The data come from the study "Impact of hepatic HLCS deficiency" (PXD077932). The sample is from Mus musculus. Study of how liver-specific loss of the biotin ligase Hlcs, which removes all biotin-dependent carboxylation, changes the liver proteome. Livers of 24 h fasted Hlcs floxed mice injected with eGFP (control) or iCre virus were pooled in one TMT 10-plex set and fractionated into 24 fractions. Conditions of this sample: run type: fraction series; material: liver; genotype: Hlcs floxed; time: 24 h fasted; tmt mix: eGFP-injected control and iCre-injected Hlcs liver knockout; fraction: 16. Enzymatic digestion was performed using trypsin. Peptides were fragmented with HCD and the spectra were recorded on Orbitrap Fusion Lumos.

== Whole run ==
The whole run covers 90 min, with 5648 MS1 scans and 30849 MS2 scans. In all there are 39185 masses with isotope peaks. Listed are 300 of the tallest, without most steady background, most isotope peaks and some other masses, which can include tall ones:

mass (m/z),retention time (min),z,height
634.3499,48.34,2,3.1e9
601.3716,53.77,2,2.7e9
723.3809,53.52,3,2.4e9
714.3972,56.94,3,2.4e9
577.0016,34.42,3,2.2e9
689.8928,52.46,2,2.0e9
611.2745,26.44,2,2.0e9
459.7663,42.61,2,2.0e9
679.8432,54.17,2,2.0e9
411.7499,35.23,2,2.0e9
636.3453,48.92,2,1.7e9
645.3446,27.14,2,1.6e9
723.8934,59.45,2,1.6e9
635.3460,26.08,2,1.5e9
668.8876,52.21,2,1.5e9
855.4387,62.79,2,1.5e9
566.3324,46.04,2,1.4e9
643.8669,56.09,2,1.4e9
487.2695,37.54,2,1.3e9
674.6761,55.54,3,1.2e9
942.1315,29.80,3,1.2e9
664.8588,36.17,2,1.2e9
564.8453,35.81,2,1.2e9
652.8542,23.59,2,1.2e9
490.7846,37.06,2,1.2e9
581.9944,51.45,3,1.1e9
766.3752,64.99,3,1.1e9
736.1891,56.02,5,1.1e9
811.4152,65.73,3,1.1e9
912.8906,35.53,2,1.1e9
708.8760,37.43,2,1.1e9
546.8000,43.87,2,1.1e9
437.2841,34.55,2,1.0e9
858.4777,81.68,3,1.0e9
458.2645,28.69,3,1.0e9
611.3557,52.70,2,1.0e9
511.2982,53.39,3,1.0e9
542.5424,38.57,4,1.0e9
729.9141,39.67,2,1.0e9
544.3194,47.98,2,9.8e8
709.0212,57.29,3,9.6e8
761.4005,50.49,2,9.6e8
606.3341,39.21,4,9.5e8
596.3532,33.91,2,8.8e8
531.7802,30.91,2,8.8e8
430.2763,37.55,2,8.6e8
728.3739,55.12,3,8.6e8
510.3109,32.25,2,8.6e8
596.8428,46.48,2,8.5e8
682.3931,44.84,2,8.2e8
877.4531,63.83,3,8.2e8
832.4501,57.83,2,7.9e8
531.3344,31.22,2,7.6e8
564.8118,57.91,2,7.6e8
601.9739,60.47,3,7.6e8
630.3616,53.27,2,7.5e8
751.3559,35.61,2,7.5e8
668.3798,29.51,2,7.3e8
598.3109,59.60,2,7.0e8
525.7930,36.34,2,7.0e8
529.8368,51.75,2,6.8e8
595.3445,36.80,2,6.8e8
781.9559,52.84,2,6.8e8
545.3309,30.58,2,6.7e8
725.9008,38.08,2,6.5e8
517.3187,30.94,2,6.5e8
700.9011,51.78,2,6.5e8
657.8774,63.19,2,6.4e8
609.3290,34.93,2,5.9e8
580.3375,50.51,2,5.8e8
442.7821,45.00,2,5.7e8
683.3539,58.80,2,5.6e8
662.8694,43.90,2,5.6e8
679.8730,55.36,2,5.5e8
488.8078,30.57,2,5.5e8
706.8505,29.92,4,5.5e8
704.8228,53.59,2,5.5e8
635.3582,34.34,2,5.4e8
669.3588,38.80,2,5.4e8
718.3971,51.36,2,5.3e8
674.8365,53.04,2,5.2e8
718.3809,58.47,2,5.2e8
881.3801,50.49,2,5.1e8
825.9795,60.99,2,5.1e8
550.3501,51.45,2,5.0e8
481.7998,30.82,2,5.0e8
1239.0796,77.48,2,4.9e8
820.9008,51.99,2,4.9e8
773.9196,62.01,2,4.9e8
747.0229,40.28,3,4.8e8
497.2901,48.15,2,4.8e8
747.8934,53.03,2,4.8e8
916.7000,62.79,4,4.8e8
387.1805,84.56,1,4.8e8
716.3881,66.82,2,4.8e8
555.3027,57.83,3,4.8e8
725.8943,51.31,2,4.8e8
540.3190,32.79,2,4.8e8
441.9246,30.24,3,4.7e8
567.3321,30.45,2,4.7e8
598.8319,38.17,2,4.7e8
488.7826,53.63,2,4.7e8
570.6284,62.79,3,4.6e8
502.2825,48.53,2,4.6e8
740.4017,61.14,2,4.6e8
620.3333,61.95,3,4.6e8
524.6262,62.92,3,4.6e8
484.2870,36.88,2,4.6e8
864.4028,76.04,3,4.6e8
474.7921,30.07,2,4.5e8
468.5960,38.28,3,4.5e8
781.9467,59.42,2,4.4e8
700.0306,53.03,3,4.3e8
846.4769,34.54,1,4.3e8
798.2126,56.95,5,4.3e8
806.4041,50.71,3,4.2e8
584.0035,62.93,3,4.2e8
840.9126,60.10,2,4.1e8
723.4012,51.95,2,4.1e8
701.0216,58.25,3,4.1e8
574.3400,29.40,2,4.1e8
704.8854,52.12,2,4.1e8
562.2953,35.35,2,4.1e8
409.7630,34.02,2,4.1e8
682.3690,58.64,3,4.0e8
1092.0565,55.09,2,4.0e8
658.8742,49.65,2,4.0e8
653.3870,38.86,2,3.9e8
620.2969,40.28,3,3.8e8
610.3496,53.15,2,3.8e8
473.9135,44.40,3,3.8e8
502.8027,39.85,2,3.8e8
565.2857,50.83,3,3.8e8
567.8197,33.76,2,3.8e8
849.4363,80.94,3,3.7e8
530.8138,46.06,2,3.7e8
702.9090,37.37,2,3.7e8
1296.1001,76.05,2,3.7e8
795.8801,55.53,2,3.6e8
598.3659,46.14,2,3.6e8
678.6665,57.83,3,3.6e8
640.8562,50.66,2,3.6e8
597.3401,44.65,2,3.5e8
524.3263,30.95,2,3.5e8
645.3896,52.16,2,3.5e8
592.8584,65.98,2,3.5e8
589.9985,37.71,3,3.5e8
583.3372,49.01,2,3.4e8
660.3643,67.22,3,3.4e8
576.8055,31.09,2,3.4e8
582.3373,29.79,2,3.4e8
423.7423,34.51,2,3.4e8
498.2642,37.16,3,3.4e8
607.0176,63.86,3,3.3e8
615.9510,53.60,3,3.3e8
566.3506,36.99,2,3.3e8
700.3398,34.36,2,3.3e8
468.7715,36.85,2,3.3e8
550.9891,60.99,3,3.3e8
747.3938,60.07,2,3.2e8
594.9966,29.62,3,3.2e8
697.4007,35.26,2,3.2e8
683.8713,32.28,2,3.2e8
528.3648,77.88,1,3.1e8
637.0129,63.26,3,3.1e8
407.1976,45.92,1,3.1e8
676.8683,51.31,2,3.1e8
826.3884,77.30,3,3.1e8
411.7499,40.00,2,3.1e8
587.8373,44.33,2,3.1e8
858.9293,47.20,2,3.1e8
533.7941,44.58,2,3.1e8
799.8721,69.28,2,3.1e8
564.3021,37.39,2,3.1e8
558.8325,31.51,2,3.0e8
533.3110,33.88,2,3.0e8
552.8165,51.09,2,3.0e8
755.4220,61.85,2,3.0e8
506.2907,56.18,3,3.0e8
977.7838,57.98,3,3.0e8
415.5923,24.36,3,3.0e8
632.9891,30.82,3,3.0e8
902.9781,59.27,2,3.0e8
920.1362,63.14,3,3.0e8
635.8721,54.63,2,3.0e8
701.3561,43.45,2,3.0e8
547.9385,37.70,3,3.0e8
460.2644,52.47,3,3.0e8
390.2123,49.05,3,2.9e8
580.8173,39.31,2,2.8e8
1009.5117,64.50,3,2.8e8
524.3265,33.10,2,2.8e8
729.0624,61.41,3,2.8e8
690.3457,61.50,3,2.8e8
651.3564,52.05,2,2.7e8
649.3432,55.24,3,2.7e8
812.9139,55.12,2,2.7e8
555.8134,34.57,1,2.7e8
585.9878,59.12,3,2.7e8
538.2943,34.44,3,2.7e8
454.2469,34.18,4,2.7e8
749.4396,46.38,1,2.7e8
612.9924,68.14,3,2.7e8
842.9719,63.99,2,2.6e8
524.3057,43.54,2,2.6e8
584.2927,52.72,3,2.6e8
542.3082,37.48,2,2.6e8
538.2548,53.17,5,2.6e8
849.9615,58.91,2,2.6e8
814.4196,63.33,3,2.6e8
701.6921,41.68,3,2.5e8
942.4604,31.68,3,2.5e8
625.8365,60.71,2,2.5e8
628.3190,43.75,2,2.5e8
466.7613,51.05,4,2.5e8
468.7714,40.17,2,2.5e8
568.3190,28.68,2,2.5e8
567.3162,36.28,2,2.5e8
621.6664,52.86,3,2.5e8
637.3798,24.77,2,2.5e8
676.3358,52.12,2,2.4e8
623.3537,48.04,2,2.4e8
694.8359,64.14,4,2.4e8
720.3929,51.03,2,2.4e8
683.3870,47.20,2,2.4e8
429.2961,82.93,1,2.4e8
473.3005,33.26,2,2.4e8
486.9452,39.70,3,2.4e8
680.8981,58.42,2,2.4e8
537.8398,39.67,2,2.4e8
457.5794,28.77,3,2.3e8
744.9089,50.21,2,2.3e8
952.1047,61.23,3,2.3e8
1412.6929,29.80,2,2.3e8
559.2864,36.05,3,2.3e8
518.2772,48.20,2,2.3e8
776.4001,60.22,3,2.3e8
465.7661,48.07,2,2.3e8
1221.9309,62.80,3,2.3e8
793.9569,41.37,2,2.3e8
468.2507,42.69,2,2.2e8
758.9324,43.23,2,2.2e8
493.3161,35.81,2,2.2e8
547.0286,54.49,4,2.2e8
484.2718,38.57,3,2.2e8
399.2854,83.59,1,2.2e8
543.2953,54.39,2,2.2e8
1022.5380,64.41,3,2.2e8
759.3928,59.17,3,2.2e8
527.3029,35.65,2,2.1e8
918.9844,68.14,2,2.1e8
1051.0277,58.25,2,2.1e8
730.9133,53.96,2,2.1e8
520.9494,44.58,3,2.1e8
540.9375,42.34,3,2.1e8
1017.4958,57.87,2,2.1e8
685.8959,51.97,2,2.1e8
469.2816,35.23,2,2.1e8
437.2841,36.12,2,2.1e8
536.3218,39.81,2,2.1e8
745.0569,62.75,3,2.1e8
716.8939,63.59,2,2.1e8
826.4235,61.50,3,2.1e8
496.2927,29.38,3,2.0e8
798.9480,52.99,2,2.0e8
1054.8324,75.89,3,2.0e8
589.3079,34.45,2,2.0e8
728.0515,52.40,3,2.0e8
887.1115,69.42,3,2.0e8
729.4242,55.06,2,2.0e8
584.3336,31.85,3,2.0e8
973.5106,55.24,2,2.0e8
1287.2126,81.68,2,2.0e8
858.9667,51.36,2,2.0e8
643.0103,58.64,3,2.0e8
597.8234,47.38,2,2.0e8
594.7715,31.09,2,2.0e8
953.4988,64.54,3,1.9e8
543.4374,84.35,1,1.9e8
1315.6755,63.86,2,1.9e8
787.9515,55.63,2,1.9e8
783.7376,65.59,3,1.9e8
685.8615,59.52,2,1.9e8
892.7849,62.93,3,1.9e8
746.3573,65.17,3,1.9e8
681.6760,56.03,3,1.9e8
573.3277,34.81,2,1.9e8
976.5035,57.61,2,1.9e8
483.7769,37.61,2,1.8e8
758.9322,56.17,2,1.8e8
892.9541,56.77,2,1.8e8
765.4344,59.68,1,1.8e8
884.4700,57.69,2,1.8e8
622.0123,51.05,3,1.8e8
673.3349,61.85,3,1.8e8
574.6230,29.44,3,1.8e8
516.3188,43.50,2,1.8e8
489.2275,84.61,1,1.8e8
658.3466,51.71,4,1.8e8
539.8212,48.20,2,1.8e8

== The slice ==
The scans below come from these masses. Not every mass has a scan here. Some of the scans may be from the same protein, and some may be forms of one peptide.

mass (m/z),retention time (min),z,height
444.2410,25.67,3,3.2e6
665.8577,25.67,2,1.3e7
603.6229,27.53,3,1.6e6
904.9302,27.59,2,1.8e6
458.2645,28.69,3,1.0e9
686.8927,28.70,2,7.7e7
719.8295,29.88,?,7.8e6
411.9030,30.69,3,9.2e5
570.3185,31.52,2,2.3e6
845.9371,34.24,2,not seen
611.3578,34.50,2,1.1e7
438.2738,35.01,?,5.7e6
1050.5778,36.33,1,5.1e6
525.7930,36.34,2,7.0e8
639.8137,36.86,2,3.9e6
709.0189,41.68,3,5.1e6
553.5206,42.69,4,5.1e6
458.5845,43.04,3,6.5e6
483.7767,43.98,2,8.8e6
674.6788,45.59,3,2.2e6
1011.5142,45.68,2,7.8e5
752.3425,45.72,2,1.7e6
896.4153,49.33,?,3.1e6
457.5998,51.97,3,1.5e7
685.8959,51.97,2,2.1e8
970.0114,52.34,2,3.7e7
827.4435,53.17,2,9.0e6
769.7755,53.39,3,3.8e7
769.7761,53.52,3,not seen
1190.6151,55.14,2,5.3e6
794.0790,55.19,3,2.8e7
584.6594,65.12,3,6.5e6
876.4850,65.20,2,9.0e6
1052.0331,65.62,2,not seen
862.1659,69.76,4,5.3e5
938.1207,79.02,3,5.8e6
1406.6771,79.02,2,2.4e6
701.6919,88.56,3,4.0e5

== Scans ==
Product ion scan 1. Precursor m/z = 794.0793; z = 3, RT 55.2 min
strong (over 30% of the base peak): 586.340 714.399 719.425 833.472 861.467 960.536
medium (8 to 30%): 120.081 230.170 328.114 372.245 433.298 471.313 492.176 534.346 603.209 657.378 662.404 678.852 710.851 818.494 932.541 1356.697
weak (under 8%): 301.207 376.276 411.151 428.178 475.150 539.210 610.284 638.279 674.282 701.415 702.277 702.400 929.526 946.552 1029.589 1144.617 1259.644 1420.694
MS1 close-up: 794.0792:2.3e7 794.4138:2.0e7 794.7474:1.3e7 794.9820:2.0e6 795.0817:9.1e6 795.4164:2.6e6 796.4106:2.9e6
Proposed peptide: [+229.1629]-AAVDAGFVPN[+0.9840]DM[+15.9949]QVGQTGK[+229.1629] (0.90); else [+229.1629]-AAVDAGFVP[+15.9949]N[+0.9840]DMQVGQTGK[+229.1629] (0.05)
The peaks do not settle the modification site.
Protein: Electron transfer flavoprotein subunit alpha, mitochondrial (Etfa, Q99LC5)
Labelled peaks, taking the likeliest candidate: {"F immonium": 120.081, "intact tag": 230.170, "b1": 301.207, "int. PN[+0.9840]D": 328.114, "b2": 372.245, "y1": 376.276, "y2": 433.298, "b3": 471.313, "int. PN[+0.9840]DM[+15.9949]": 475.150, "y3": 534.346, "b4": 586.340, "int. PN[+0.9840]DM[+15.9949]Q": 603.209, "b5": 657.378, "y4": 662.404, "y11-CH4SO++": 678.852, "y5-H2O": 701.415, "int. PN[+0.9840]DM[+15.9949]QV": 702.277, "y5-NH3": 702.400, "y11++": 710.851, "b6": 714.399, "y5": 719.425, "y6": 818.494, "a7": 833.472, "b7": 861.467, "y7-NH3": 929.526, "a8": 932.541, "y7": 946.552, "b8": 960.536, "y8-CH4SO": 1029.589, "y9-CH4SO": 1144.617, "y10-CH4SO": 1259.644, "y11-CH4SO": 1356.697, "y11": 1420.694}

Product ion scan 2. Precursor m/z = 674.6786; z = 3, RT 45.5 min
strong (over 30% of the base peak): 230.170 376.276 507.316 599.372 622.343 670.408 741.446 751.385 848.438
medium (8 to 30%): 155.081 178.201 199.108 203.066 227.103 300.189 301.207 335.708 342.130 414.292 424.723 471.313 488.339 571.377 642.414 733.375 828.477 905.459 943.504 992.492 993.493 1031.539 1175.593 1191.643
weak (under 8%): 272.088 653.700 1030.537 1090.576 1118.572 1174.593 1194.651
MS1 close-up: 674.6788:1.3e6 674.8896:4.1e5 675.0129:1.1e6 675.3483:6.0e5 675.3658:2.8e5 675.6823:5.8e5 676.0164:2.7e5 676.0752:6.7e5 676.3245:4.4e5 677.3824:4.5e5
Proposed peptide: [+229.1629]-ALGQAASDSSGPEDMK[+229.1629] (0.99)
Protein: BOS complex subunit NOMO1 (Nomo1, Q6GQT9)
Labelled peaks: {"int. GP": 155.081, "int. PE-CO": 199.108, "int. SD": 203.066, "int. PE": 227.103, "intact tag": 230.170, "b1": 301.207, "int. PED": 342.130, "y1": 376.276, "b2": 414.292, "y5++": 424.723, "b3": 471.313, "y2": 507.316, "a4": 571.377, "b4": 599.372, "y3": 622.343, "a5": 642.414, "b5": 670.408, "y4-H2O": 733.375, "b6": 741.446, "y4": 751.385, "b7": 828.477, "y5": 848.438, "y6": 905.459, "b8": 943.504, "y7": 992.492, "b9": 1030.537, "b11": 1174.593, "b11 13C": 1175.593}

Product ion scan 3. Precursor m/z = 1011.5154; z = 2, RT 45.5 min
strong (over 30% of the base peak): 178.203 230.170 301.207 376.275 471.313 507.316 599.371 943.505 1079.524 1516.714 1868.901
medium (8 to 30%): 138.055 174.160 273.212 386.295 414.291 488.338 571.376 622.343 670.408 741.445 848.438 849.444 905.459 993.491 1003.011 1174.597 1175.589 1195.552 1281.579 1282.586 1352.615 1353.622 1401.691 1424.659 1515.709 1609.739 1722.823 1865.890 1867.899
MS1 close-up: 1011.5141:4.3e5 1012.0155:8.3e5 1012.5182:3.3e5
Same neutral mass as scan 2, in a different charge state and at about the same time. Shared peaks include scan 2's b6, b8, b11, y1, y2, y3, y5 and y6.
Proposed peptide: [+229.1629]-ALGQAASDSSGPEDMK[+229.1629] (0.99)
Protein: BOS complex subunit NOMO1 (Nomo1, Q6GQT9)
Labelled peaks: {"intact tag": 230.170, "a1": 273.212, "b1": 301.207, "y1": 376.275, "a2": 386.295, "b2": 414.291, "b3": 471.313, "y2": 507.316, "a4": 571.376, "b4": 599.371, "y3": 622.343, "b5": 670.408, "b6": 741.445, "y5": 848.438, "y6": 905.459, "b8": 943.505, "y8": 1079.524, "b11": 1174.597, "y10": 1281.579, "y11": 1352.615, "y11 13C": 1353.622, "b14": 1515.709}

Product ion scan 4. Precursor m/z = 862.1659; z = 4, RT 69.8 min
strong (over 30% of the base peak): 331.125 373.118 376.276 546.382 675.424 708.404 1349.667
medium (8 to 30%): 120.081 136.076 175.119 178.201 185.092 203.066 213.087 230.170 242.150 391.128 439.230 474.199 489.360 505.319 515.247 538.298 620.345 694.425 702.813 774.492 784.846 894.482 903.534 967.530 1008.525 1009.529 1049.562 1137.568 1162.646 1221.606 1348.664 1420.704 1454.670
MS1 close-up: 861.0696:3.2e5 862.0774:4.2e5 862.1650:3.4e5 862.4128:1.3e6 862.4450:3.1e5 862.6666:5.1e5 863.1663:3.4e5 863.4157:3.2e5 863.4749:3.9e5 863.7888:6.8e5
Proposed peptide: SSPSFSSLHYQDAGNYVC[+57.0215]ETALQEVEGLK[+229.1629] (0.60); else other (0.40)
Protein: CD166 antigen (Alcam, Q61490), if the peptide is right
Labelled peaks: {"F immonium": 120.081, "Y immonium": 136.076, "intact tag": 230.170, "int. C[+57.0215]ET-H2O": 373.118, "y1": 376.276, "int. C[+57.0215]ET": 391.128, "y2": 489.360, "y3": 546.382, "y4": 675.424, "y5": 774.492, "y6": 903.534}

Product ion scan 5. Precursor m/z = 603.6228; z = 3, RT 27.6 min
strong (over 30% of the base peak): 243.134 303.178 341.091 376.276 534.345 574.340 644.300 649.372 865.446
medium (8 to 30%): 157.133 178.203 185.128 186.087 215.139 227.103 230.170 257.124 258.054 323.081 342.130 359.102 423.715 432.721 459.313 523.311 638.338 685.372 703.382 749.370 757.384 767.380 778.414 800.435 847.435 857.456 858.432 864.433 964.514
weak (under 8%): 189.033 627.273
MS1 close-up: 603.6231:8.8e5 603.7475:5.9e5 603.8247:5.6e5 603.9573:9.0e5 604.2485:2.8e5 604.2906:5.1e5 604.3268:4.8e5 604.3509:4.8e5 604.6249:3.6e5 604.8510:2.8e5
Proposed peptide: ALGQAASDSSGPEDM[+15.9949]K[+229.1629] (0.90)
Protein: BOS complex subunit NOMO1 (Nomo1, Q6GQT9)
Labelled peaks: {"a2": 157.133, "b2": 185.128, "intact tag": 230.170, "int. GQA": 257.124, "int. PED": 342.130, "y1": 376.276, "y5-H2O++": 423.715, "y5++": 432.721, "y2-CH4SO": 459.313, "y2": 523.311, "y3-CH4SO": 574.340, "y3": 638.338, "y4-CH4SO": 703.382, "y4-H2O": 749.370, "y4": 767.380, "y5-CH4SO": 800.435, "y6-CH4SO": 857.456, "y5": 864.433}

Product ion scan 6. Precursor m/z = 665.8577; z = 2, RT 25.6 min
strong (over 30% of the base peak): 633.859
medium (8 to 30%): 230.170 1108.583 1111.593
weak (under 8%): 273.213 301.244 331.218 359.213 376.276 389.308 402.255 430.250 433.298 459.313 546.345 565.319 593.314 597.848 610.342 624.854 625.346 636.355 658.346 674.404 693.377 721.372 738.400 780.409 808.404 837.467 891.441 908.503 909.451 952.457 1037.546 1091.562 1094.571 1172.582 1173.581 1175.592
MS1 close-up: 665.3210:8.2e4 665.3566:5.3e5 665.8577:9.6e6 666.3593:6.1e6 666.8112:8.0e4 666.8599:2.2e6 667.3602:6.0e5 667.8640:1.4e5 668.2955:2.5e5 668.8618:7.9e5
Proposed peptide: [+229.1629]-EAYQSM[+15.9949]K[+229.1629] (0.99)
Protein: Dehydrogenase/reductase SDR family member 11 (Dhrs11, Q3U0B3)
Labelled peaks: {"intact tag": 230.170, "a1": 331.218, "b1": 359.213, "y1": 376.276, "a2": 402.255, "b2": 430.250, "y2-CH4SO": 459.313, "y3-CH4SO": 546.345, "a3": 565.319, "b3": 593.314, "y3": 610.342, "prec-CH4SO++": 633.859, "y4-CH4SO": 674.404, "a4": 693.377, "b4": 721.372, "y4": 738.400, "a5": 780.409, "b5": 808.404, "y5-CH4SO": 837.467, "b6-CH4SO": 891.441, "y6-CH4SO": 908.503}

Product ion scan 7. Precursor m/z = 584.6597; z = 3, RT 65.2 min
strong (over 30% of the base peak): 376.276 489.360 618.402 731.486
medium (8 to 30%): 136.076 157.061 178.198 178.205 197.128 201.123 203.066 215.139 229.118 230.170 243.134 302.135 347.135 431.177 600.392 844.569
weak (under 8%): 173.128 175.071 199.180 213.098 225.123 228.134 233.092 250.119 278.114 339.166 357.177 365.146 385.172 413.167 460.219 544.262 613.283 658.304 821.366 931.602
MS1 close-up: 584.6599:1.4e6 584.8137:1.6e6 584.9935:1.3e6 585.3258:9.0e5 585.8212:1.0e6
Proposed peptide: SDVEINYSLIEIK[+229.1629] (0.99)
Protein: BOS complex subunit NOMO1 (Nomo1, Q6GQT9)
Labelled peaks: {"Y immonium": 136.076, "int. SL-CO": 173.128, "a2": 175.071, "int. SL": 201.123, "b2": 203.066, "int. EI-CO": 215.139, "int. EI-H2O": 225.123, "int. IN": 228.134, "int. VE": 229.118, "intact tag": 230.170, "int. EI": 243.134, "int. NY-CO": 250.119, "int. NY": 278.114, "b3": 302.135, "int. EIN-H2O": 339.166, "int. NYS-H2O": 347.135, "int. EIN": 357.177, "int. NYS": 365.146, "y1": 376.276, "b4-H2O": 413.167, "b4": 431.177, "y2": 489.360, "b5": 544.262, "y3-H2O": 600.392, "y3": 618.402, "b6": 658.304, "y4": 731.486, "b7": 821.366, "y5": 844.569, "y6": 931.602}

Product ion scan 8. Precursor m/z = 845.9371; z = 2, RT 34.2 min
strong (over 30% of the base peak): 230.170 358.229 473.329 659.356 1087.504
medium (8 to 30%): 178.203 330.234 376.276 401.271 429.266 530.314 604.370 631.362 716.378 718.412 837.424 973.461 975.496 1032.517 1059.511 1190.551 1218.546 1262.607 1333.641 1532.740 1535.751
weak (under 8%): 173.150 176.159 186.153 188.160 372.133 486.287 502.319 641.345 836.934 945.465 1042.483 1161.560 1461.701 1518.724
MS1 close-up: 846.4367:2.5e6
Proposed peptide: [+229.1629]-QATEGPC[+57.0215]NMPK[+229.1629] (0.99)
Protein: Enoyl-CoA delta isomerase 2 (Eci2, Q9WUR2)
Labelled peaks: {"intact tag": 230.170, "a1": 330.234, "b1": 358.229, "int. PC[+57.0215]N": 372.133, "y1": 376.276, "a2": 401.271, "b2": 429.266, "y2": 473.329, "a3": 502.319, "b3": 530.314, "y3": 604.370, "a4": 631.362, "b4-H2O": 641.345, "b4": 659.356, "b5": 716.378, "y4": 718.412, "prec-H2O++": 836.934, "prec-NH3++": 837.424, "a7": 945.465, "b7": 973.461, "y6": 975.496, "y7": 1032.517, "a8": 1059.511, "b8": 1087.504, "y8": 1161.560, "a9": 1190.551, "b9": 1218.546, "y9": 1262.607, "y10": 1333.641}

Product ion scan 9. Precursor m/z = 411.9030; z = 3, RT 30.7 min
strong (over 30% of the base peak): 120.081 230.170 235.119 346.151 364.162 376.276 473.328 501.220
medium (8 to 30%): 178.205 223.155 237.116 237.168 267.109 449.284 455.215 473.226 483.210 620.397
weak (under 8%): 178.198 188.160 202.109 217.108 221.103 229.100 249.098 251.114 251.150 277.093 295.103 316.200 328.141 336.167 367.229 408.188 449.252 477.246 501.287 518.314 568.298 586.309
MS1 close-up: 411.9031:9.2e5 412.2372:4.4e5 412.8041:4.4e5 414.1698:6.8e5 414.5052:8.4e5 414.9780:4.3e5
Proposed peptide: HPEHIFPK[+229.1629] (0.99)
Protein: Small ribosomal subunit protein uS9m (Mrps9, Q9D7N3)
Labelled peaks: {"F immonium": 120.081, "b2-H2O": 217.108, "int. HI-CO": 223.155, "intact tag": 230.170, "b2": 235.119, "y2++": 237.168, "int. EH-H2O": 249.098, "b4++": 251.114, "int. HI": 251.150, "int. EH": 267.109, "a3": 336.167, "b3-H2O": 346.151, "b3": 364.162, "y1": 376.276, "a4": 473.226, "y2": 473.328, "int. PEHI": 477.246, "b4-H2O": 483.210, "b4": 501.220, "y3": 620.397}

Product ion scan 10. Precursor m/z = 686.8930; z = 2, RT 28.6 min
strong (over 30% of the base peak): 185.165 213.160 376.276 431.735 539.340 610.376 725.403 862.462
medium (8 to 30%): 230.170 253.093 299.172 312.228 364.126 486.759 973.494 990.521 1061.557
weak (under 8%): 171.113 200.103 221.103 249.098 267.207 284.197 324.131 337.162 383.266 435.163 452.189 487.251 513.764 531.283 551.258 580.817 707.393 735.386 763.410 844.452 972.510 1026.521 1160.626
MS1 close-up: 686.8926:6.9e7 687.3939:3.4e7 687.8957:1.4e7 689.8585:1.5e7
Proposed peptide: VLVAQHDAYK[+229.1629] (0.99)
Protein: Electron transfer flavoprotein subunit alpha, mitochondrial (Etfa, Q99LC5)
Labelled peaks: {"int. VA": 171.113, "a2": 185.165, "int. AQ": 200.103, "b2": 213.160, "intact tag": 230.170, "int. HD": 253.093, "int. LVA": 284.197, "int. VAQ": 299.172, "b3": 312.228, "int. HDA": 324.131, "int. AQH": 337.162, "y1": 376.276, "b4": 383.266, "y5++": 431.735, "int. AQHD": 452.189, "y6-H2O++": 486.759, "y6-NH3++": 487.251, "y7++": 531.283, "y2": 539.340, "y8++": 580.817, "y3": 610.376, "y4-H2O": 707.393, "y4": 725.403, "b7": 763.410, "y5-H2O": 844.452, "y5": 862.462, "y6-H2O": 972.510, "y6-NH3": 973.494, "y6": 990.521, "y7": 1061.557, "y8": 1160.626}

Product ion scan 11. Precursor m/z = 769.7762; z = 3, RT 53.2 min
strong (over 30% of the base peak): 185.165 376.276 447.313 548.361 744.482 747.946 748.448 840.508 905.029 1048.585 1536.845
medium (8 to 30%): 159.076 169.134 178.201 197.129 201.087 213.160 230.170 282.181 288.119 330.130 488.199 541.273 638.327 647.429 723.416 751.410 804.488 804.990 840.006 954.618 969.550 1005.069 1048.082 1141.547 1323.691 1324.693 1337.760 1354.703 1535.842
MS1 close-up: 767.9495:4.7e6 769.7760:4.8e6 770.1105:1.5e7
Proposed peptide: VISAEEALPGRTEPIPVTAK[+229.1629] (0.99)
Protein: Mitochondrial peptide methionine sulfoxide reductase (Msra, Q9D6Y7)
Labelled peaks: {"int. SA": 159.076, "int. PV-CO": 169.134, "a2": 185.165, "int. PV": 197.129, "int. AE": 201.087, "b2": 213.160, "intact tag": 230.170, "b3-H2O": 282.181, "int. SAE": 288.119, "int. AEE": 330.130, "y1": 376.276, "y2": 447.313, "int. PGRTE": 541.273, "y3": 548.361, "int. PGRTEP": 638.327, "y4": 647.429, "y5": 744.482, "y12++": 747.946, "y13++": 804.488, "y14++": 840.006, "y7": 954.618, "y18++": 1048.082}

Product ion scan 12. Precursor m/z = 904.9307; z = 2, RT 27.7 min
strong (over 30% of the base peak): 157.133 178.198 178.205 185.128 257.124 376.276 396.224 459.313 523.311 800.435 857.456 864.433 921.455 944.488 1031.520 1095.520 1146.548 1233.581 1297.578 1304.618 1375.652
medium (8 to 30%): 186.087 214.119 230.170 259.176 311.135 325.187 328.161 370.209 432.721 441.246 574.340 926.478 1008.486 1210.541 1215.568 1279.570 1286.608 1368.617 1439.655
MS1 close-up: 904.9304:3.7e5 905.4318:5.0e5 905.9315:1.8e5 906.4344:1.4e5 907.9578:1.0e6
The same neutral mass as scan 5, at another charge and at about the same time. Recurring here: scan 5's b2, y1, y2 and y5.
Proposed peptide: ALGQAASDSSGPEDM[+15.9949]K[+229.1629] (0.99)
Protein: BOS complex subunit NOMO1 (Nomo1, Q6GQT9)
Labelled peaks: {"a2": 157.133, "b2": 185.128, "intact tag": 230.170, "int. GQA": 257.124, "int. GQAA": 328.161, "b4": 370.209, "y1": 376.276, "b5": 441.246, "y2-CH4SO": 459.313, "y2": 523.311, "y3-CH4SO": 574.340, "y5-CH4SO": 800.435, "y6-CH4SO": 857.456, "y5": 864.433, "y6": 921.455, "y7-CH4SO": 944.488, "y7": 1008.486, "y8-CH4SO": 1031.520, "y8": 1095.520, "y9-CH4SO": 1146.548, "y9": 1210.541, "y10-CH4SO": 1233.581, "y10-H2O": 1279.570, "y10": 1297.578, "y11-CH4SO": 1304.618, "y11": 1368.617, "y12-CH4SO": 1375.652, "y12": 1439.655}

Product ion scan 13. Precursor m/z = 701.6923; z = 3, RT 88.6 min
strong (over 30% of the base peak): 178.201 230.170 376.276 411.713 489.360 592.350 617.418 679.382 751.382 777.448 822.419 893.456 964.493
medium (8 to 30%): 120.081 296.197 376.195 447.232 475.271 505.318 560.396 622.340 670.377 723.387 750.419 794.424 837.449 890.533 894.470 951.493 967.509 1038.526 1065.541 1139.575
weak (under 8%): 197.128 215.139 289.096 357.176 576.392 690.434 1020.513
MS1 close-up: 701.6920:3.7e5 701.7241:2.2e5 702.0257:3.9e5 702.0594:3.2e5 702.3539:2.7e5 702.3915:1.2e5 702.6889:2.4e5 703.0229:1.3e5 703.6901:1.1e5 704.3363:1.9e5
Proposed peptide: [+229.1629]-GTSFEAAATSGGSASSEK[+229.1629] (0.99)
Protein: Electron transfer flavoprotein subunit alpha, mitochondrial (Etfa, Q99LC5)
Labelled peaks: {"F immonium": 120.081, "intact tag": 230.170, "y1": 376.276, "b3": 475.271, "y2": 505.318, "y3": 592.350, "b4": 622.340, "y4": 679.382, "a5": 723.387, "y5": 750.419, "b5": 751.382, "a6": 794.424, "b6": 822.419, "y6": 837.449, "b7": 893.456, "y7": 894.470, "y8": 951.493, "b8": 964.493, "y9-H2O": 1020.513, "y9": 1038.526, "b9": 1065.541, "y10": 1139.575}

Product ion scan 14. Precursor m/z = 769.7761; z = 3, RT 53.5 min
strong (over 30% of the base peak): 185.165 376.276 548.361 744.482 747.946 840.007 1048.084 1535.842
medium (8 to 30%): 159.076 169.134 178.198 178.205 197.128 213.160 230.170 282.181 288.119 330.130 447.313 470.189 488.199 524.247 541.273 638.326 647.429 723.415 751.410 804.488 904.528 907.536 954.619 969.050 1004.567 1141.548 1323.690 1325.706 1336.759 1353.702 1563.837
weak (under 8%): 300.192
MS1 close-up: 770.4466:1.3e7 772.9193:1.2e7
The same precursor as scan 11 and at about the same time. Recurring here: that scan's y3, y4, y5, y7, y12++, y13++, y14++ and y18++.
Proposed peptide: VISAEEALPGRTEPIPVTAK[+229.1629] (0.99)
Protein: Mitochondrial peptide methionine sulfoxide reductase (Msra, Q9D6Y7)
Labelled peaks: {"int. SA": 159.076, "int. PV-CO": 169.134, "a2": 185.165, "int. PV": 197.128, "b2": 213.160, "intact tag": 230.170, "b3-H2O": 282.181, "int. SAE": 288.119, "b3": 300.192, "int. AEE": 330.130, "y1": 376.276, "y2": 447.313, "int. PGRTE": 541.273, "y3": 548.361, "int. PGRTEP": 638.326, "y4": 647.429, "y5": 744.482, "y12++": 747.946, "y13++": 804.488, "y14++": 840.007, "y15++": 904.528, "y7": 954.619, "y16++": 969.050, "y17++": 1004.567, "y18++": 1048.084, "a13": 1325.706, "b13": 1353.702, "a15": 1535.842, "b15": 1563.837}

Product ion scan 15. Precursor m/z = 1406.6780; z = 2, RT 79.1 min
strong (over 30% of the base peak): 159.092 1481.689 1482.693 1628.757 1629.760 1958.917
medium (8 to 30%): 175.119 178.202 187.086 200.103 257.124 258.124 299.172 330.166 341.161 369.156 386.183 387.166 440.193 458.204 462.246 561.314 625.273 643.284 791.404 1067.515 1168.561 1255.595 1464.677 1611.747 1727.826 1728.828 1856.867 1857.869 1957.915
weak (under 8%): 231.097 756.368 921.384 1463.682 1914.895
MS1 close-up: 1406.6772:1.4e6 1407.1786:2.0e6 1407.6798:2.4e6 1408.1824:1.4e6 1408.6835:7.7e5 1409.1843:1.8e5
Proposed peptide: EAWAQGLVTEVFPESTFETEVWTR (0.99)
Protein: Enoyl-CoA delta isomerase 2 (Eci2, Q9WUR2) (or a close relative)
Labelled peaks: {"W immonium": 159.092, "y1": 175.119, "int. AQ": 200.103, "int. TE": 231.097, "int. AQG": 257.124, "int. AW": 258.124, "int. QGL": 299.172, "int. VTE": 330.166, "b3-H2O": 369.156, "int. WAQ": 386.183, "b3": 387.166, "b4-H2O": 440.193, "b4": 458.204, "y3": 462.246, "y4": 561.314, "b6-H2O": 625.273, "b6": 643.284, "b7": 756.368, "y6": 791.404, "y8": 1067.515, "y9": 1168.561, "y10": 1255.595, "y12-H2O": 1463.682, "y12-H2O 13C": 1464.677, "y12": 1481.689, "y12 13C": 1482.693, "y13": 1628.757, "y13 13C": 1629.760, "y14": 1727.826, "y14 13C": 1728.828, "y15": 1856.867, "y15 13C": 1857.869, "y16": 1957.915, "y16 13C": 1958.917}

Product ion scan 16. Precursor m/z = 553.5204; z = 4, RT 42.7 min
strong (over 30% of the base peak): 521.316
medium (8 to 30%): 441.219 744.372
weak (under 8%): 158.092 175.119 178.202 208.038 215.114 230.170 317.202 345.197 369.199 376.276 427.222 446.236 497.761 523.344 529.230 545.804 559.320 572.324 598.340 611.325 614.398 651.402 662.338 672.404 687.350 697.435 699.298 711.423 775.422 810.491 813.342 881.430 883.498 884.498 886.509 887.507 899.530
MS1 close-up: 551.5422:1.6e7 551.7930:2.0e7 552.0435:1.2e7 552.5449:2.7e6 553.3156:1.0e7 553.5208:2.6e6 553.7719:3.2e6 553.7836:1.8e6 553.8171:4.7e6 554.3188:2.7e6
Proposed peptide: [+229.1629]-NIDDGHIININSM[+15.9949]C[+57.0215]GHR (0.99)
Protein: Dehydrogenase/reductase SDR family member 11 (Dhrs11, Q3U0B3)
Labelled peaks: {"y1-NH3": 158.092, "y1": 175.119, "intact tag": 230.170, "y3": 369.199, "b6++": 441.219, "b7++": 497.761, "y4": 529.230, "b3": 572.324, "b9++": 611.325, "b4": 687.350, "y6-CH4SO": 699.298, "b5": 744.372, "y7-CH4SO": 813.342, "b6": 881.430}

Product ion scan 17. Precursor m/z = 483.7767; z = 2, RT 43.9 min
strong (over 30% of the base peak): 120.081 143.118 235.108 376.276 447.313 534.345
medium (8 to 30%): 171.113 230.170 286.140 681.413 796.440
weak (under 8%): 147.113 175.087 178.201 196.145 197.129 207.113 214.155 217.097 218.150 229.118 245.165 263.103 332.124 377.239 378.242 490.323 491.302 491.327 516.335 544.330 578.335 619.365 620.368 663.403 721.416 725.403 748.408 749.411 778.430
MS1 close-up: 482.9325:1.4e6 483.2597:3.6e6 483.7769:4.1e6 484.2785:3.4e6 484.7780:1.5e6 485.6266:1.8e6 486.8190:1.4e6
Proposed peptide: AVAYGEK[+229.1629] (0.90)
Protein: Sialate O-acetylesterase (Siae, P70665)
Labelled peaks: {"a2": 143.118, "b2": 171.113, "a3": 214.155, "intact tag": 230.170, "y1": 376.276, "y3-H2O": 544.330, "y4": 725.403, "y5-H2O": 778.430, "y5": 796.440}

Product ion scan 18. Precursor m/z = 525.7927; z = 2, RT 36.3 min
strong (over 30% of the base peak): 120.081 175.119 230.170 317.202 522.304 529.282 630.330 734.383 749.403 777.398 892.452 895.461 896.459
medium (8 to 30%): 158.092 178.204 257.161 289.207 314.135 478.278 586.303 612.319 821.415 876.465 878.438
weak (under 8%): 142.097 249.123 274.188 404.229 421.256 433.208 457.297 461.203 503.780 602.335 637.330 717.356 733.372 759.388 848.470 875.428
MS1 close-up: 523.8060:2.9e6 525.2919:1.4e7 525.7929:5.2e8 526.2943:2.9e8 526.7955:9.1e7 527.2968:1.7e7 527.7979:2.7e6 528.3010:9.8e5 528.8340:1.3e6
Proposed peptide: [+229.1629]-SPDTFVR (0.99)
Protein: Electron transfer flavoprotein subunit alpha, mitochondrial (Etfa, Q99LC5)
Labelled peaks: {"F immonium": 120.081, "y1-NH3": 158.092, "y1": 175.119, "intact tag": 230.170, "int. TF": 249.123, "y2-NH3": 257.161, "y2": 274.188, "a1": 289.207, "int. PDT": 314.135, "b1": 317.202, "y3-NH3": 404.229, "y3": 421.256, "int. PDTF": 461.203, "y4": 522.304, "b3": 529.282, "a4": 602.335, "b4-H2O": 612.319, "b4": 630.330, "y5": 637.330, "y6-NH3": 717.356, "y6": 734.383, "a5": 749.403, "b5-H2O": 759.388, "b5": 777.398, "a6": 848.470, "b6": 876.465}

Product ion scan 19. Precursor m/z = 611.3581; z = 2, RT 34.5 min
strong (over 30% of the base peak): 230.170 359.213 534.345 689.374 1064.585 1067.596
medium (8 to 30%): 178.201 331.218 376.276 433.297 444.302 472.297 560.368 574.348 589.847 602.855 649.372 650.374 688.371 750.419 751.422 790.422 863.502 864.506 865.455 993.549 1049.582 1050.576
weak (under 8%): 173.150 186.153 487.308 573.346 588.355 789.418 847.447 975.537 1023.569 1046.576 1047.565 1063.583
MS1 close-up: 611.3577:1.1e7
Proposed peptide: [+229.1629]-ELTDTGK[+229.1629] (0.99)
Protein: Integrin beta-3 (Itgb3, O54890)
Labelled peaks: {"intact tag": 230.170, "a1": 331.218, "b1": 359.213, "y1": 376.276, "y2": 433.297, "a2": 444.302, "b2": 472.297, "y3": 534.345, "b3": 573.346, "y4": 649.372, "b4": 688.371, "y5": 750.419, "b5": 789.418, "y6": 863.502}

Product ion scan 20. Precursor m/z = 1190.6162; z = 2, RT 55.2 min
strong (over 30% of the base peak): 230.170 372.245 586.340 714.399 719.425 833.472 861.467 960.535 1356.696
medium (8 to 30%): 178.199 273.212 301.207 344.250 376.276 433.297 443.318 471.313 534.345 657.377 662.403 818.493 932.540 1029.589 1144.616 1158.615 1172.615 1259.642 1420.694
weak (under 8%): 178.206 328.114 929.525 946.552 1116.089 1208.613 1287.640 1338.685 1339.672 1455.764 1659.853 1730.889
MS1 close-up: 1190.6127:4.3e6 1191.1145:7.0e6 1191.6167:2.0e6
Same neutral mass as scan 1, at another charge and at about the same time. Recurring here: that scan's y1, y2, y3, y4, y5, y6, y7 and y11.
Proposed peptide: [+229.1629]-AAVDAGFVPN[+0.9840]DM[+15.9949]QVGQTGK[+229.1629] (0.98)
Protein: Electron transfer flavoprotein subunit alpha, mitochondrial (Etfa, Q99LC5)
Labelled peaks: {"intact tag": 230.170, "a1": 273.212, "b1": 301.207, "int. PN[+0.9840]D": 328.114, "a2": 344.250, "b2": 372.245, "y1": 376.276, "y2": 433.297, "a3": 443.318, "b3": 471.313, "y3": 534.345, "b4": 586.340, "b5": 657.377, "y4": 662.403, "b6": 714.399, "y5": 719.425, "y6": 818.493, "a7": 833.472, "b7": 861.467, "y7-NH3": 929.525, "a8": 932.540, "y7": 946.552, "b8": 960.535, "y8-CH4SO": 1029.589, "a10": 1144.616, "prec-CH4SO++": 1158.615, "b10": 1172.615, "y9": 1208.613, "a11": 1259.642, "b11": 1287.640, "y11-CH4SO": 1356.696, "y11": 1420.694, "y12-CH4SO": 1455.764, "y14-CH4SO": 1659.853, "y15-CH4SO": 1730.889}

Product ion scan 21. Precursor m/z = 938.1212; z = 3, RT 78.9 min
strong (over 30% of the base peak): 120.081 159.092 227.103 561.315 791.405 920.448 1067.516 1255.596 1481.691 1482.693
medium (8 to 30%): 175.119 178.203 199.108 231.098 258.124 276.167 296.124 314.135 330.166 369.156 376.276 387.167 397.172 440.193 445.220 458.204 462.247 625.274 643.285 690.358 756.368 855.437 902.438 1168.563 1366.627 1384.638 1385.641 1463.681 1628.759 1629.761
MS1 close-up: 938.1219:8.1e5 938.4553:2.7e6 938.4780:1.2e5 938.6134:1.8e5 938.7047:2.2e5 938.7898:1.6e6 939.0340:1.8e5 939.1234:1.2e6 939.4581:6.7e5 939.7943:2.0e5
Same neutral mass as scan 15, in a different charge state and at about the same time. Recurring here: that scan's y3, y4, y6, y8, y9, y10, y12 and y13.
Proposed peptide: EAWAQGLVTEVFPESTFETEVWTR (0.99)
Protein: Enoyl-CoA delta isomerase 2 (Eci2, Q9WUR2) (or a close relative)
Labelled peaks: {"F immonium": 120.081, "W immonium": 159.092, "y1": 175.119, "int. PE-CO": 199.108, "int. PE": 227.103, "int. TE": 231.098, "int. AW": 258.124, "y2": 276.167, "int. PES-H2O": 296.124, "int. PES": 314.135, "int. VTE": 330.166, "b3-H2O": 369.156, "b3": 387.167, "b4-H2O": 440.193, "y3-NH3": 445.220, "b4": 458.204, "y3": 462.247, "y4": 561.315, "b6-H2O": 625.274, "b6": 643.285, "y5": 690.358, "b7": 756.368, "y6": 791.405, "b8": 855.437, "y7-H2O": 902.438, "y7": 920.448, "y8": 1067.516, "y9": 1168.563, "y10": 1255.596, "y11-H2O": 1366.627, "y11": 1384.638, "y11 13C": 1385.641, "y12-H2O": 1463.681, "y12": 1481.691, "y12 13C": 1482.693, "y13": 1628.759, "y13 13C": 1629.761}

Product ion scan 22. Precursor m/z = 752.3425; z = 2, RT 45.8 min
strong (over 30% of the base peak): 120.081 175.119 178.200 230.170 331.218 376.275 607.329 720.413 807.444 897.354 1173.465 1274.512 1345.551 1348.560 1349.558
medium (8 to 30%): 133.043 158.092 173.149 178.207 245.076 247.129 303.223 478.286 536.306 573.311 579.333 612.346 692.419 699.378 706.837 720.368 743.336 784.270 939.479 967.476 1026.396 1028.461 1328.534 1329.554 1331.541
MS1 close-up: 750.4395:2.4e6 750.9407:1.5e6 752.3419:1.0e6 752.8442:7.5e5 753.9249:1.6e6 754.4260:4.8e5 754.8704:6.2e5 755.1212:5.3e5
Proposed peptide: [+229.1629]-TFEISC[+57.0215]C[+57.0215]SDR (0.99)
Protein: Sialate O-acetylesterase (Siae, P70665)
Labelled peaks: {"F immonium": 120.081, "C(cam) immonium": 133.043, "y1-NH3": 158.092, "y1": 175.119, "intact tag": 230.170, "a1": 303.223, "b1": 331.218, "b2": 478.286, "a3": 579.333, "b3": 607.329, "a4": 692.419, "b4": 720.413, "prec-H2O++": 743.336, "y6": 784.270, "b5": 807.444, "y7": 897.354, "a6": 939.479, "b6": 967.476, "y8": 1026.396, "y9": 1173.465, "b9": 1329.554}

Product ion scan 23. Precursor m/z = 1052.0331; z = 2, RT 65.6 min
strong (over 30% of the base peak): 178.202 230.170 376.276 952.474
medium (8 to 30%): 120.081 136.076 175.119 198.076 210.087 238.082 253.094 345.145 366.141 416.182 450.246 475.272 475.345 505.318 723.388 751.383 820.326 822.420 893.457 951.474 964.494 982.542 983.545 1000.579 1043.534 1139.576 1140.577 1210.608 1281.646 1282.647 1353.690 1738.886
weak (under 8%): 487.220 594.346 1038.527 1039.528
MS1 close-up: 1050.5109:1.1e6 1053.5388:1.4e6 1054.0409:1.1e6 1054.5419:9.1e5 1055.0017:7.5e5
Same neutral mass as scan 13, at another charge, but 23 min earlier. The peaks in common include that scan's b5, b6, b7, b8, y1, y2, y9 and y10.
Proposed peptide: [+229.1629]-GTSFEAAATSGGSASSEK[+229.1629] (0.90)
Protein: Electron transfer flavoprotein subunit alpha, mitochondrial (Etfa, Q99LC5)
Labelled peaks: {"F immonium": 120.081, "intact tag": 230.170, "y1": 376.276, "b3": 475.272, "y2": 505.318, "a5": 723.388, "b5": 751.383, "b6": 822.420, "b7": 893.457, "b8": 964.494, "y9": 1038.527, "y9 13C": 1039.528, "y10": 1139.576, "y10 13C": 1140.577, "y11": 1210.608, "y12": 1281.646, "y12 13C": 1282.647}

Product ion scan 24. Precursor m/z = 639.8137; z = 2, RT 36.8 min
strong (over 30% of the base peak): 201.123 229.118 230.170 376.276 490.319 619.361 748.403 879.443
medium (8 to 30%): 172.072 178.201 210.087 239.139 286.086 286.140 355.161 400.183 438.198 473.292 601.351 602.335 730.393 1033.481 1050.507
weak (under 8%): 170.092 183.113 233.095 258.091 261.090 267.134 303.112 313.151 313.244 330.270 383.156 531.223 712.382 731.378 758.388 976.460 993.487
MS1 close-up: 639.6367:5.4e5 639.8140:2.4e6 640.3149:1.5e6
Proposed peptide: DLGNMEENK[+229.1629] (0.99)
Protein: CD166 antigen (Alcam, Q61490)
Labelled peaks: {"int. GN": 172.072, "a2": 201.123, "b2": 229.118, "intact tag": 230.170, "int. ME-CO": 233.095, "int. ME": 261.090, "b3": 286.140, "int. GNM": 303.112, "y1": 376.276, "b4-NH3": 383.156, "b4": 400.183, "y2-NH3": 473.292, "y2": 490.319, "b5": 531.223, "y3-H2O": 601.351, "y3-NH3": 602.335, "y3": 619.361, "y4-H2O": 730.393, "y4-NH3": 731.378, "y4": 748.403, "y5": 879.443, "y6-NH3": 976.460, "y6": 993.487, "y7-NH3": 1033.481, "y7": 1050.507}

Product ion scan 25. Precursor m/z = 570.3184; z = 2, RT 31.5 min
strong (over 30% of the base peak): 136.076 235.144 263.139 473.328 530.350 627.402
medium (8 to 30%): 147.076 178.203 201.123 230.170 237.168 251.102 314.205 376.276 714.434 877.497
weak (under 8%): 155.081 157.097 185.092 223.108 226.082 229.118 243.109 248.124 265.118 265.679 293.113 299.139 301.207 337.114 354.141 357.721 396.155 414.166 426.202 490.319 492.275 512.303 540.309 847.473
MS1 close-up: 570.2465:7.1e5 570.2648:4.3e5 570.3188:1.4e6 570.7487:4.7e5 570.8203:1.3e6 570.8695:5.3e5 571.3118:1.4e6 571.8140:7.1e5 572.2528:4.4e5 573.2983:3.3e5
Proposed peptide: VYYSPGPK[+229.1629] (0.99)
Protein: Protein SCO1 homolog, mitochondrial (Sco1, Q5SUC9)
Labelled peaks: {"Y immonium": 136.076, "int. PG": 155.081, "int. SP-CO": 157.097, "int. SP": 185.092, "int. YS-CO": 223.108, "intact tag": 230.170, "a2": 235.144, "int. YS": 251.102, "b2": 263.139, "y4++": 314.205, "y5++": 357.721, "y1": 376.276, "int. YYS-H2O": 396.155, "int. YYS": 414.166, "b3": 426.202, "y2": 473.328, "y3": 530.350, "y4": 627.402, "y5": 714.434, "y6": 877.497}

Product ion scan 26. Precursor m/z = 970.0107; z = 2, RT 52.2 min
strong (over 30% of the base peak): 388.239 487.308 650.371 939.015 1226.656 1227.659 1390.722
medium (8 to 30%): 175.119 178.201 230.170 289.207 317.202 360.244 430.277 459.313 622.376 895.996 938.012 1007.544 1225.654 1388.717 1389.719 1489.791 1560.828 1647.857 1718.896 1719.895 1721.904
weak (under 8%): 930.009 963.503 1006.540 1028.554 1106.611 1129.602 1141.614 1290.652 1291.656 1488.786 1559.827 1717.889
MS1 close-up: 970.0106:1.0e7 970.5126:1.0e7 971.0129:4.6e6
Proposed peptide: [+229.1629]-SAVYPTSAVQM[+15.9949]EAALR (0.90)
Protein: Mitochondrial peptide methionine sulfoxide reductase (Msra, Q9D6Y7)
Labelled peaks: {"y1": 175.119, "intact tag": 230.170, "a1": 289.207, "b1": 317.202, "a2": 360.244, "b2": 388.239, "y4": 430.277, "a3": 459.313, "b3": 487.308, "a4": 622.376, "b4": 650.371, "prec-CH4SO++": 938.012, "b8": 1006.540, "y12-CH4SO": 1225.654, "y13-CH4SO": 1388.717}

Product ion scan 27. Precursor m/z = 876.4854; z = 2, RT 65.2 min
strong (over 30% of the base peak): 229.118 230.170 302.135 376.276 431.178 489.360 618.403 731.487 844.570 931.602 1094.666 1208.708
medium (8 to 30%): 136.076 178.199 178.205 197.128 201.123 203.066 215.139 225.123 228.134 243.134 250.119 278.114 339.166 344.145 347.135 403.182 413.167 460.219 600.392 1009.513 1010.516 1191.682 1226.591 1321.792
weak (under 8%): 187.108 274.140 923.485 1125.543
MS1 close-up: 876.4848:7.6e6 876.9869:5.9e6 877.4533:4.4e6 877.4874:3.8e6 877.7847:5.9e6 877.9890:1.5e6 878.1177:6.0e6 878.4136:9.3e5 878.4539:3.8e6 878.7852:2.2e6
The same neutral mass as scan 7, in a different charge state and at about the same time. Shared peaks include scan 7's b3, b4, y1, y2, y3, y4, y5 and y6.
Proposed peptide: SDVEINYSLIEIK[+229.1629] (0.99)
Protein: BOS complex subunit NOMO1 (Nomo1, Q6GQT9)
Labelled peaks: {"Y immonium": 136.076, "int. SL": 201.123, "b2": 203.066, "int. EI-CO": 215.139, "int. EI-H2O": 225.123, "int. IN": 228.134, "int. VE": 229.118, "intact tag": 230.170, "int. EI": 243.134, "int. NY-CO": 250.119, "a3": 274.140, "int. NY": 278.114, "b3": 302.135, "int. DVE": 344.145, "y1": 376.276, "a4": 403.182, "b4-H2O": 413.167, "b4": 431.178, "y2": 489.360, "y3-H2O": 600.392, "y3": 618.403, "y4": 731.487, "y5": 844.570, "y6": 931.602, "y7": 1094.666, "y8-NH3": 1191.682, "y8": 1208.708, "y9": 1321.792}

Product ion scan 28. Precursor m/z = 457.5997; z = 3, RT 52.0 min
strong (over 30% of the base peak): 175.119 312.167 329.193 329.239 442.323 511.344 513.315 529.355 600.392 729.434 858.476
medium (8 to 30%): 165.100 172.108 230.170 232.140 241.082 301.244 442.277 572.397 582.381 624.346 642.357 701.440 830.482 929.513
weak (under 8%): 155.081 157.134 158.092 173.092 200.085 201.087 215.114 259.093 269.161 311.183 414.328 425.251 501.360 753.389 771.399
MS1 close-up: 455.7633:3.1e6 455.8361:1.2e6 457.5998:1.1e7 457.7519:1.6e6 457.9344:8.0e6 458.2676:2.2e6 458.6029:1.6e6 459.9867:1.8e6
Proposed peptide: [+229.1629]-VISAEEALPGR (0.99)
Protein: Mitochondrial peptide methionine sulfoxide reductase (Msra, Q9D6Y7)
Labelled peaks: {"int. PG": 155.081, "y1-NH3": 158.092, "y3++": 165.100, "int. AE-CO": 173.092, "y1": 175.119, "int. AE": 201.087, "y2-NH3": 215.114, "intact tag": 230.170, "y2": 232.140, "int. EE-H2O": 241.082, "int. EE": 259.093, "a1": 301.244, "y3-H2O": 311.183, "y3-NH3": 312.167, "y3": 329.193, "b1": 329.239, "a2": 414.328, "y4-NH3": 425.251, "y4": 442.277, "b2": 442.323, "a3": 501.360, "b3-H2O": 511.344, "y5": 513.315, "b3": 529.355, "a4": 572.397, "b4-H2O": 582.381, "b4": 600.392, "y6-H2O": 624.346, "y6": 642.357, "a5": 701.440, "b5": 729.434, "y7-H2O": 753.389, "y7": 771.399, "a6": 830.482, "b6": 858.476, "b7": 929.513}

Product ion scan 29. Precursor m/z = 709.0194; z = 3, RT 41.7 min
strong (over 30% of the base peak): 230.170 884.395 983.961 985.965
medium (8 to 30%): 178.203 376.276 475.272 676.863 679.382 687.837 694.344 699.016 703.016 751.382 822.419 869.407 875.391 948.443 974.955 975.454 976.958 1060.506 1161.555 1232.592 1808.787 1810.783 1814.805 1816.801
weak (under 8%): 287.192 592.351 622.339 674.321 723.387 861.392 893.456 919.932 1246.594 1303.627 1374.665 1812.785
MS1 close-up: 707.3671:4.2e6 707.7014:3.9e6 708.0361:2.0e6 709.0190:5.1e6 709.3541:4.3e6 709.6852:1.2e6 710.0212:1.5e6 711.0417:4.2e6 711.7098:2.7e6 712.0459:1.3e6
Proposed peptide: none found

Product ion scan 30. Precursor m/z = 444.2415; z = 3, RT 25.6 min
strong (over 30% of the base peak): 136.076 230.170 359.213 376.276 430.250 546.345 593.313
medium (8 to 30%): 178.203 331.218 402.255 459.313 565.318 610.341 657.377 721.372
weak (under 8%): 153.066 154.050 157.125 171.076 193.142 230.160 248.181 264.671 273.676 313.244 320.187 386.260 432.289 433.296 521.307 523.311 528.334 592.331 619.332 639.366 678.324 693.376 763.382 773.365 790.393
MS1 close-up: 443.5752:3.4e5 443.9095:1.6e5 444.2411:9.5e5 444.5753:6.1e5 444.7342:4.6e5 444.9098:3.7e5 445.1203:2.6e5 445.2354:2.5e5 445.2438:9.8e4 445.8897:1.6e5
Same neutral mass as scan 6, at another charge and at about the same time. Shared peaks include scan 6's b1, b2, b3, b4, y1 and y3.
Proposed peptide: [+229.1629]-EAYQSM[+15.9949]K[+229.1629] (0.99)
Protein: Dehydrogenase/reductase SDR family member 11 (Dhrs11, Q3U0B3)
Labelled peaks: {"Y immonium": 136.076, "intact tag": 230.170, "a1": 331.218, "b1": 359.213, "y1": 376.276, "a2": 402.255, "b2": 430.250, "y2-CH4SO": 459.313, "y2": 523.311, "y3-CH4SO": 546.345, "a3": 565.318, "y3-H2O": 592.331, "b3": 593.313, "y3": 610.341, "a4": 693.376, "b4": 721.372, "b5-H2O": 790.393}

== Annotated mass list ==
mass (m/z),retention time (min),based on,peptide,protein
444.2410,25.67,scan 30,[+229.1629]-EAYQSM[+15.9949]K[+229.1629],Dhrs11
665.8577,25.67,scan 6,[+229.1629]-EAYQSM[+15.9949]K[+229.1629],Dhrs11
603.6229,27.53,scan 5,ALGQAASDSSGPEDM[+15.9949]K[+229.1629],Nomo1
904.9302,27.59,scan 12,ALGQAASDSSGPEDM[+15.9949]K[+229.1629],Nomo1
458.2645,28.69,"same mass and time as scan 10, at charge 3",VLVAQHDAYK[+229.1629],Etfa
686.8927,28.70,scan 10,VLVAQHDAYK[+229.1629],Etfa
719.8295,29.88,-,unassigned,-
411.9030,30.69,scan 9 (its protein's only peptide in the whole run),HPEHIFPK[+229.1629],Mrps9 (rests on one peptide)
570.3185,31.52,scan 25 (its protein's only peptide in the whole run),VYYSPGPK[+229.1629],Sco1 (rests on one peptide)
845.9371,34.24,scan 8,[+229.1629]-QATEGPC[+57.0215]NMPK[+229.1629],Eci2
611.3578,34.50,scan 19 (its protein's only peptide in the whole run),[+229.1629]-ELTDTGK[+229.1629],Itgb3 (rests on one peptide)
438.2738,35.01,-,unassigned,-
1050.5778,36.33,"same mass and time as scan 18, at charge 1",[+229.1629]-SPDTFVR,Etfa
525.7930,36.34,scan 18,[+229.1629]-SPDTFVR,Etfa
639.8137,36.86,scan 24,DLGNMEENK[+229.1629],Alcam
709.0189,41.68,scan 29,unassigned,-
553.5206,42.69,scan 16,[+229.1629]-NIDDGHIININSM[+15.9949]C[+57.0215]GHR,Dhrs11
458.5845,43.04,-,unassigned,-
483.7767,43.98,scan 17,AVAYGEK[+229.1629],Siae
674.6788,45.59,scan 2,[+229.1629]-ALGQAASDSSGPEDMK[+229.1629],Nomo1
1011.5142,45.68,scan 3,[+229.1629]-ALGQAASDSSGPEDMK[+229.1629],Nomo1
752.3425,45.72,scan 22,[+229.1629]-TFEISC[+57.0215]C[+57.0215]SDR,Siae
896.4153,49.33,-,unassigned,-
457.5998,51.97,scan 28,[+229.1629]-VISAEEALPGR,Msra
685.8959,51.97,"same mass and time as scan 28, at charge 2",[+229.1629]-VISAEEALPGR,Msra
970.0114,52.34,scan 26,[+229.1629]-SAVYPTSAVQM[+15.9949]EAALR,Msra
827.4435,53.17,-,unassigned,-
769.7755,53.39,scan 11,VISAEEALPGRTEPIPVTAK[+229.1629],Msra
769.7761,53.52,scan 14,VISAEEALPGRTEPIPVTAK[+229.1629],Msra
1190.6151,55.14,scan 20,[+229.1629]-AAVDAGFVPN[+0.9840]DM[+15.9949]QVGQTGK[+229.1629],Etfa
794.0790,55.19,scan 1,[+229.1629]-AAVDAGFVPN[+0.9840]DM[+15.9949]QVGQTGK[+229.1629] (site uncertain),Etfa
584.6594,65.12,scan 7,SDVEINYSLIEIK[+229.1629],Nomo1
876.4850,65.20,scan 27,SDVEINYSLIEIK[+229.1629],Nomo1
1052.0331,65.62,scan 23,[+229.1629]-GTSFEAAATSGGSASSEK[+229.1629],Etfa
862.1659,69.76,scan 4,SSPSFSSLHYQDAGNYVC[+57.0215]ETALQEVEGLK[+229.1629] (uncertain),"Alcam, if the peptide is right"
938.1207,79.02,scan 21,EAWAQGLVTEVFPESTFETEVWTR,Eci2 (or a close relative)
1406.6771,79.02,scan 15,EAWAQGLVTEVFPESTFETEVWTR,Eci2 (or a close relative)
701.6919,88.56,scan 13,[+229.1629]-GTSFEAAATSGGSASSEK[+229.1629],Etfa

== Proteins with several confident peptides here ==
- Scans 1, 10, 13, 18, 20 and 23: 4 peptides of Electron transfer flavoprotein subunit alpha, mitochondrial (Etfa, Q99LC5). These scans cover residues 76-85, 140-146, 170-187 and 250-268 of its 333 residues.
- Scans 2, 3, 5, 7, 12 and 27: 2 peptides of BOS complex subunit NOMO1 (Nomo1, Q6GQT9). These scans cover residues 37-49 and 1188-1203 of its 1214 residues.
- Scans 6, 16 and 30: 2 peptides of Dehydrogenase/reductase SDR family member 11 (Dhrs11, Q3U0B3). These scans cover residues 131-137 and 140-156 of its 260 residues.
- Scans 8, 15 and 21: 2 peptides of Enoyl-CoA delta isomerase 2 (Eci2, Q9WUR2). These scans cover residues 69-79 and 307-330 of its 391 residues. 1 of the peptides could also come from a close relative.
- Scans 11, 14, 26 and 28: 3 peptides of Mitochondrial peptide methionine sulfoxide reductase (Msra, Q9D6Y7). These scans cover residues 28-47 and 157-172 of its 233 residues.
- Scans 17 and 22: 2 peptides of Sialate O-acetylesterase (Siae, P70665). These scans cover residues 420-426 and 464-473 of its 541 residues.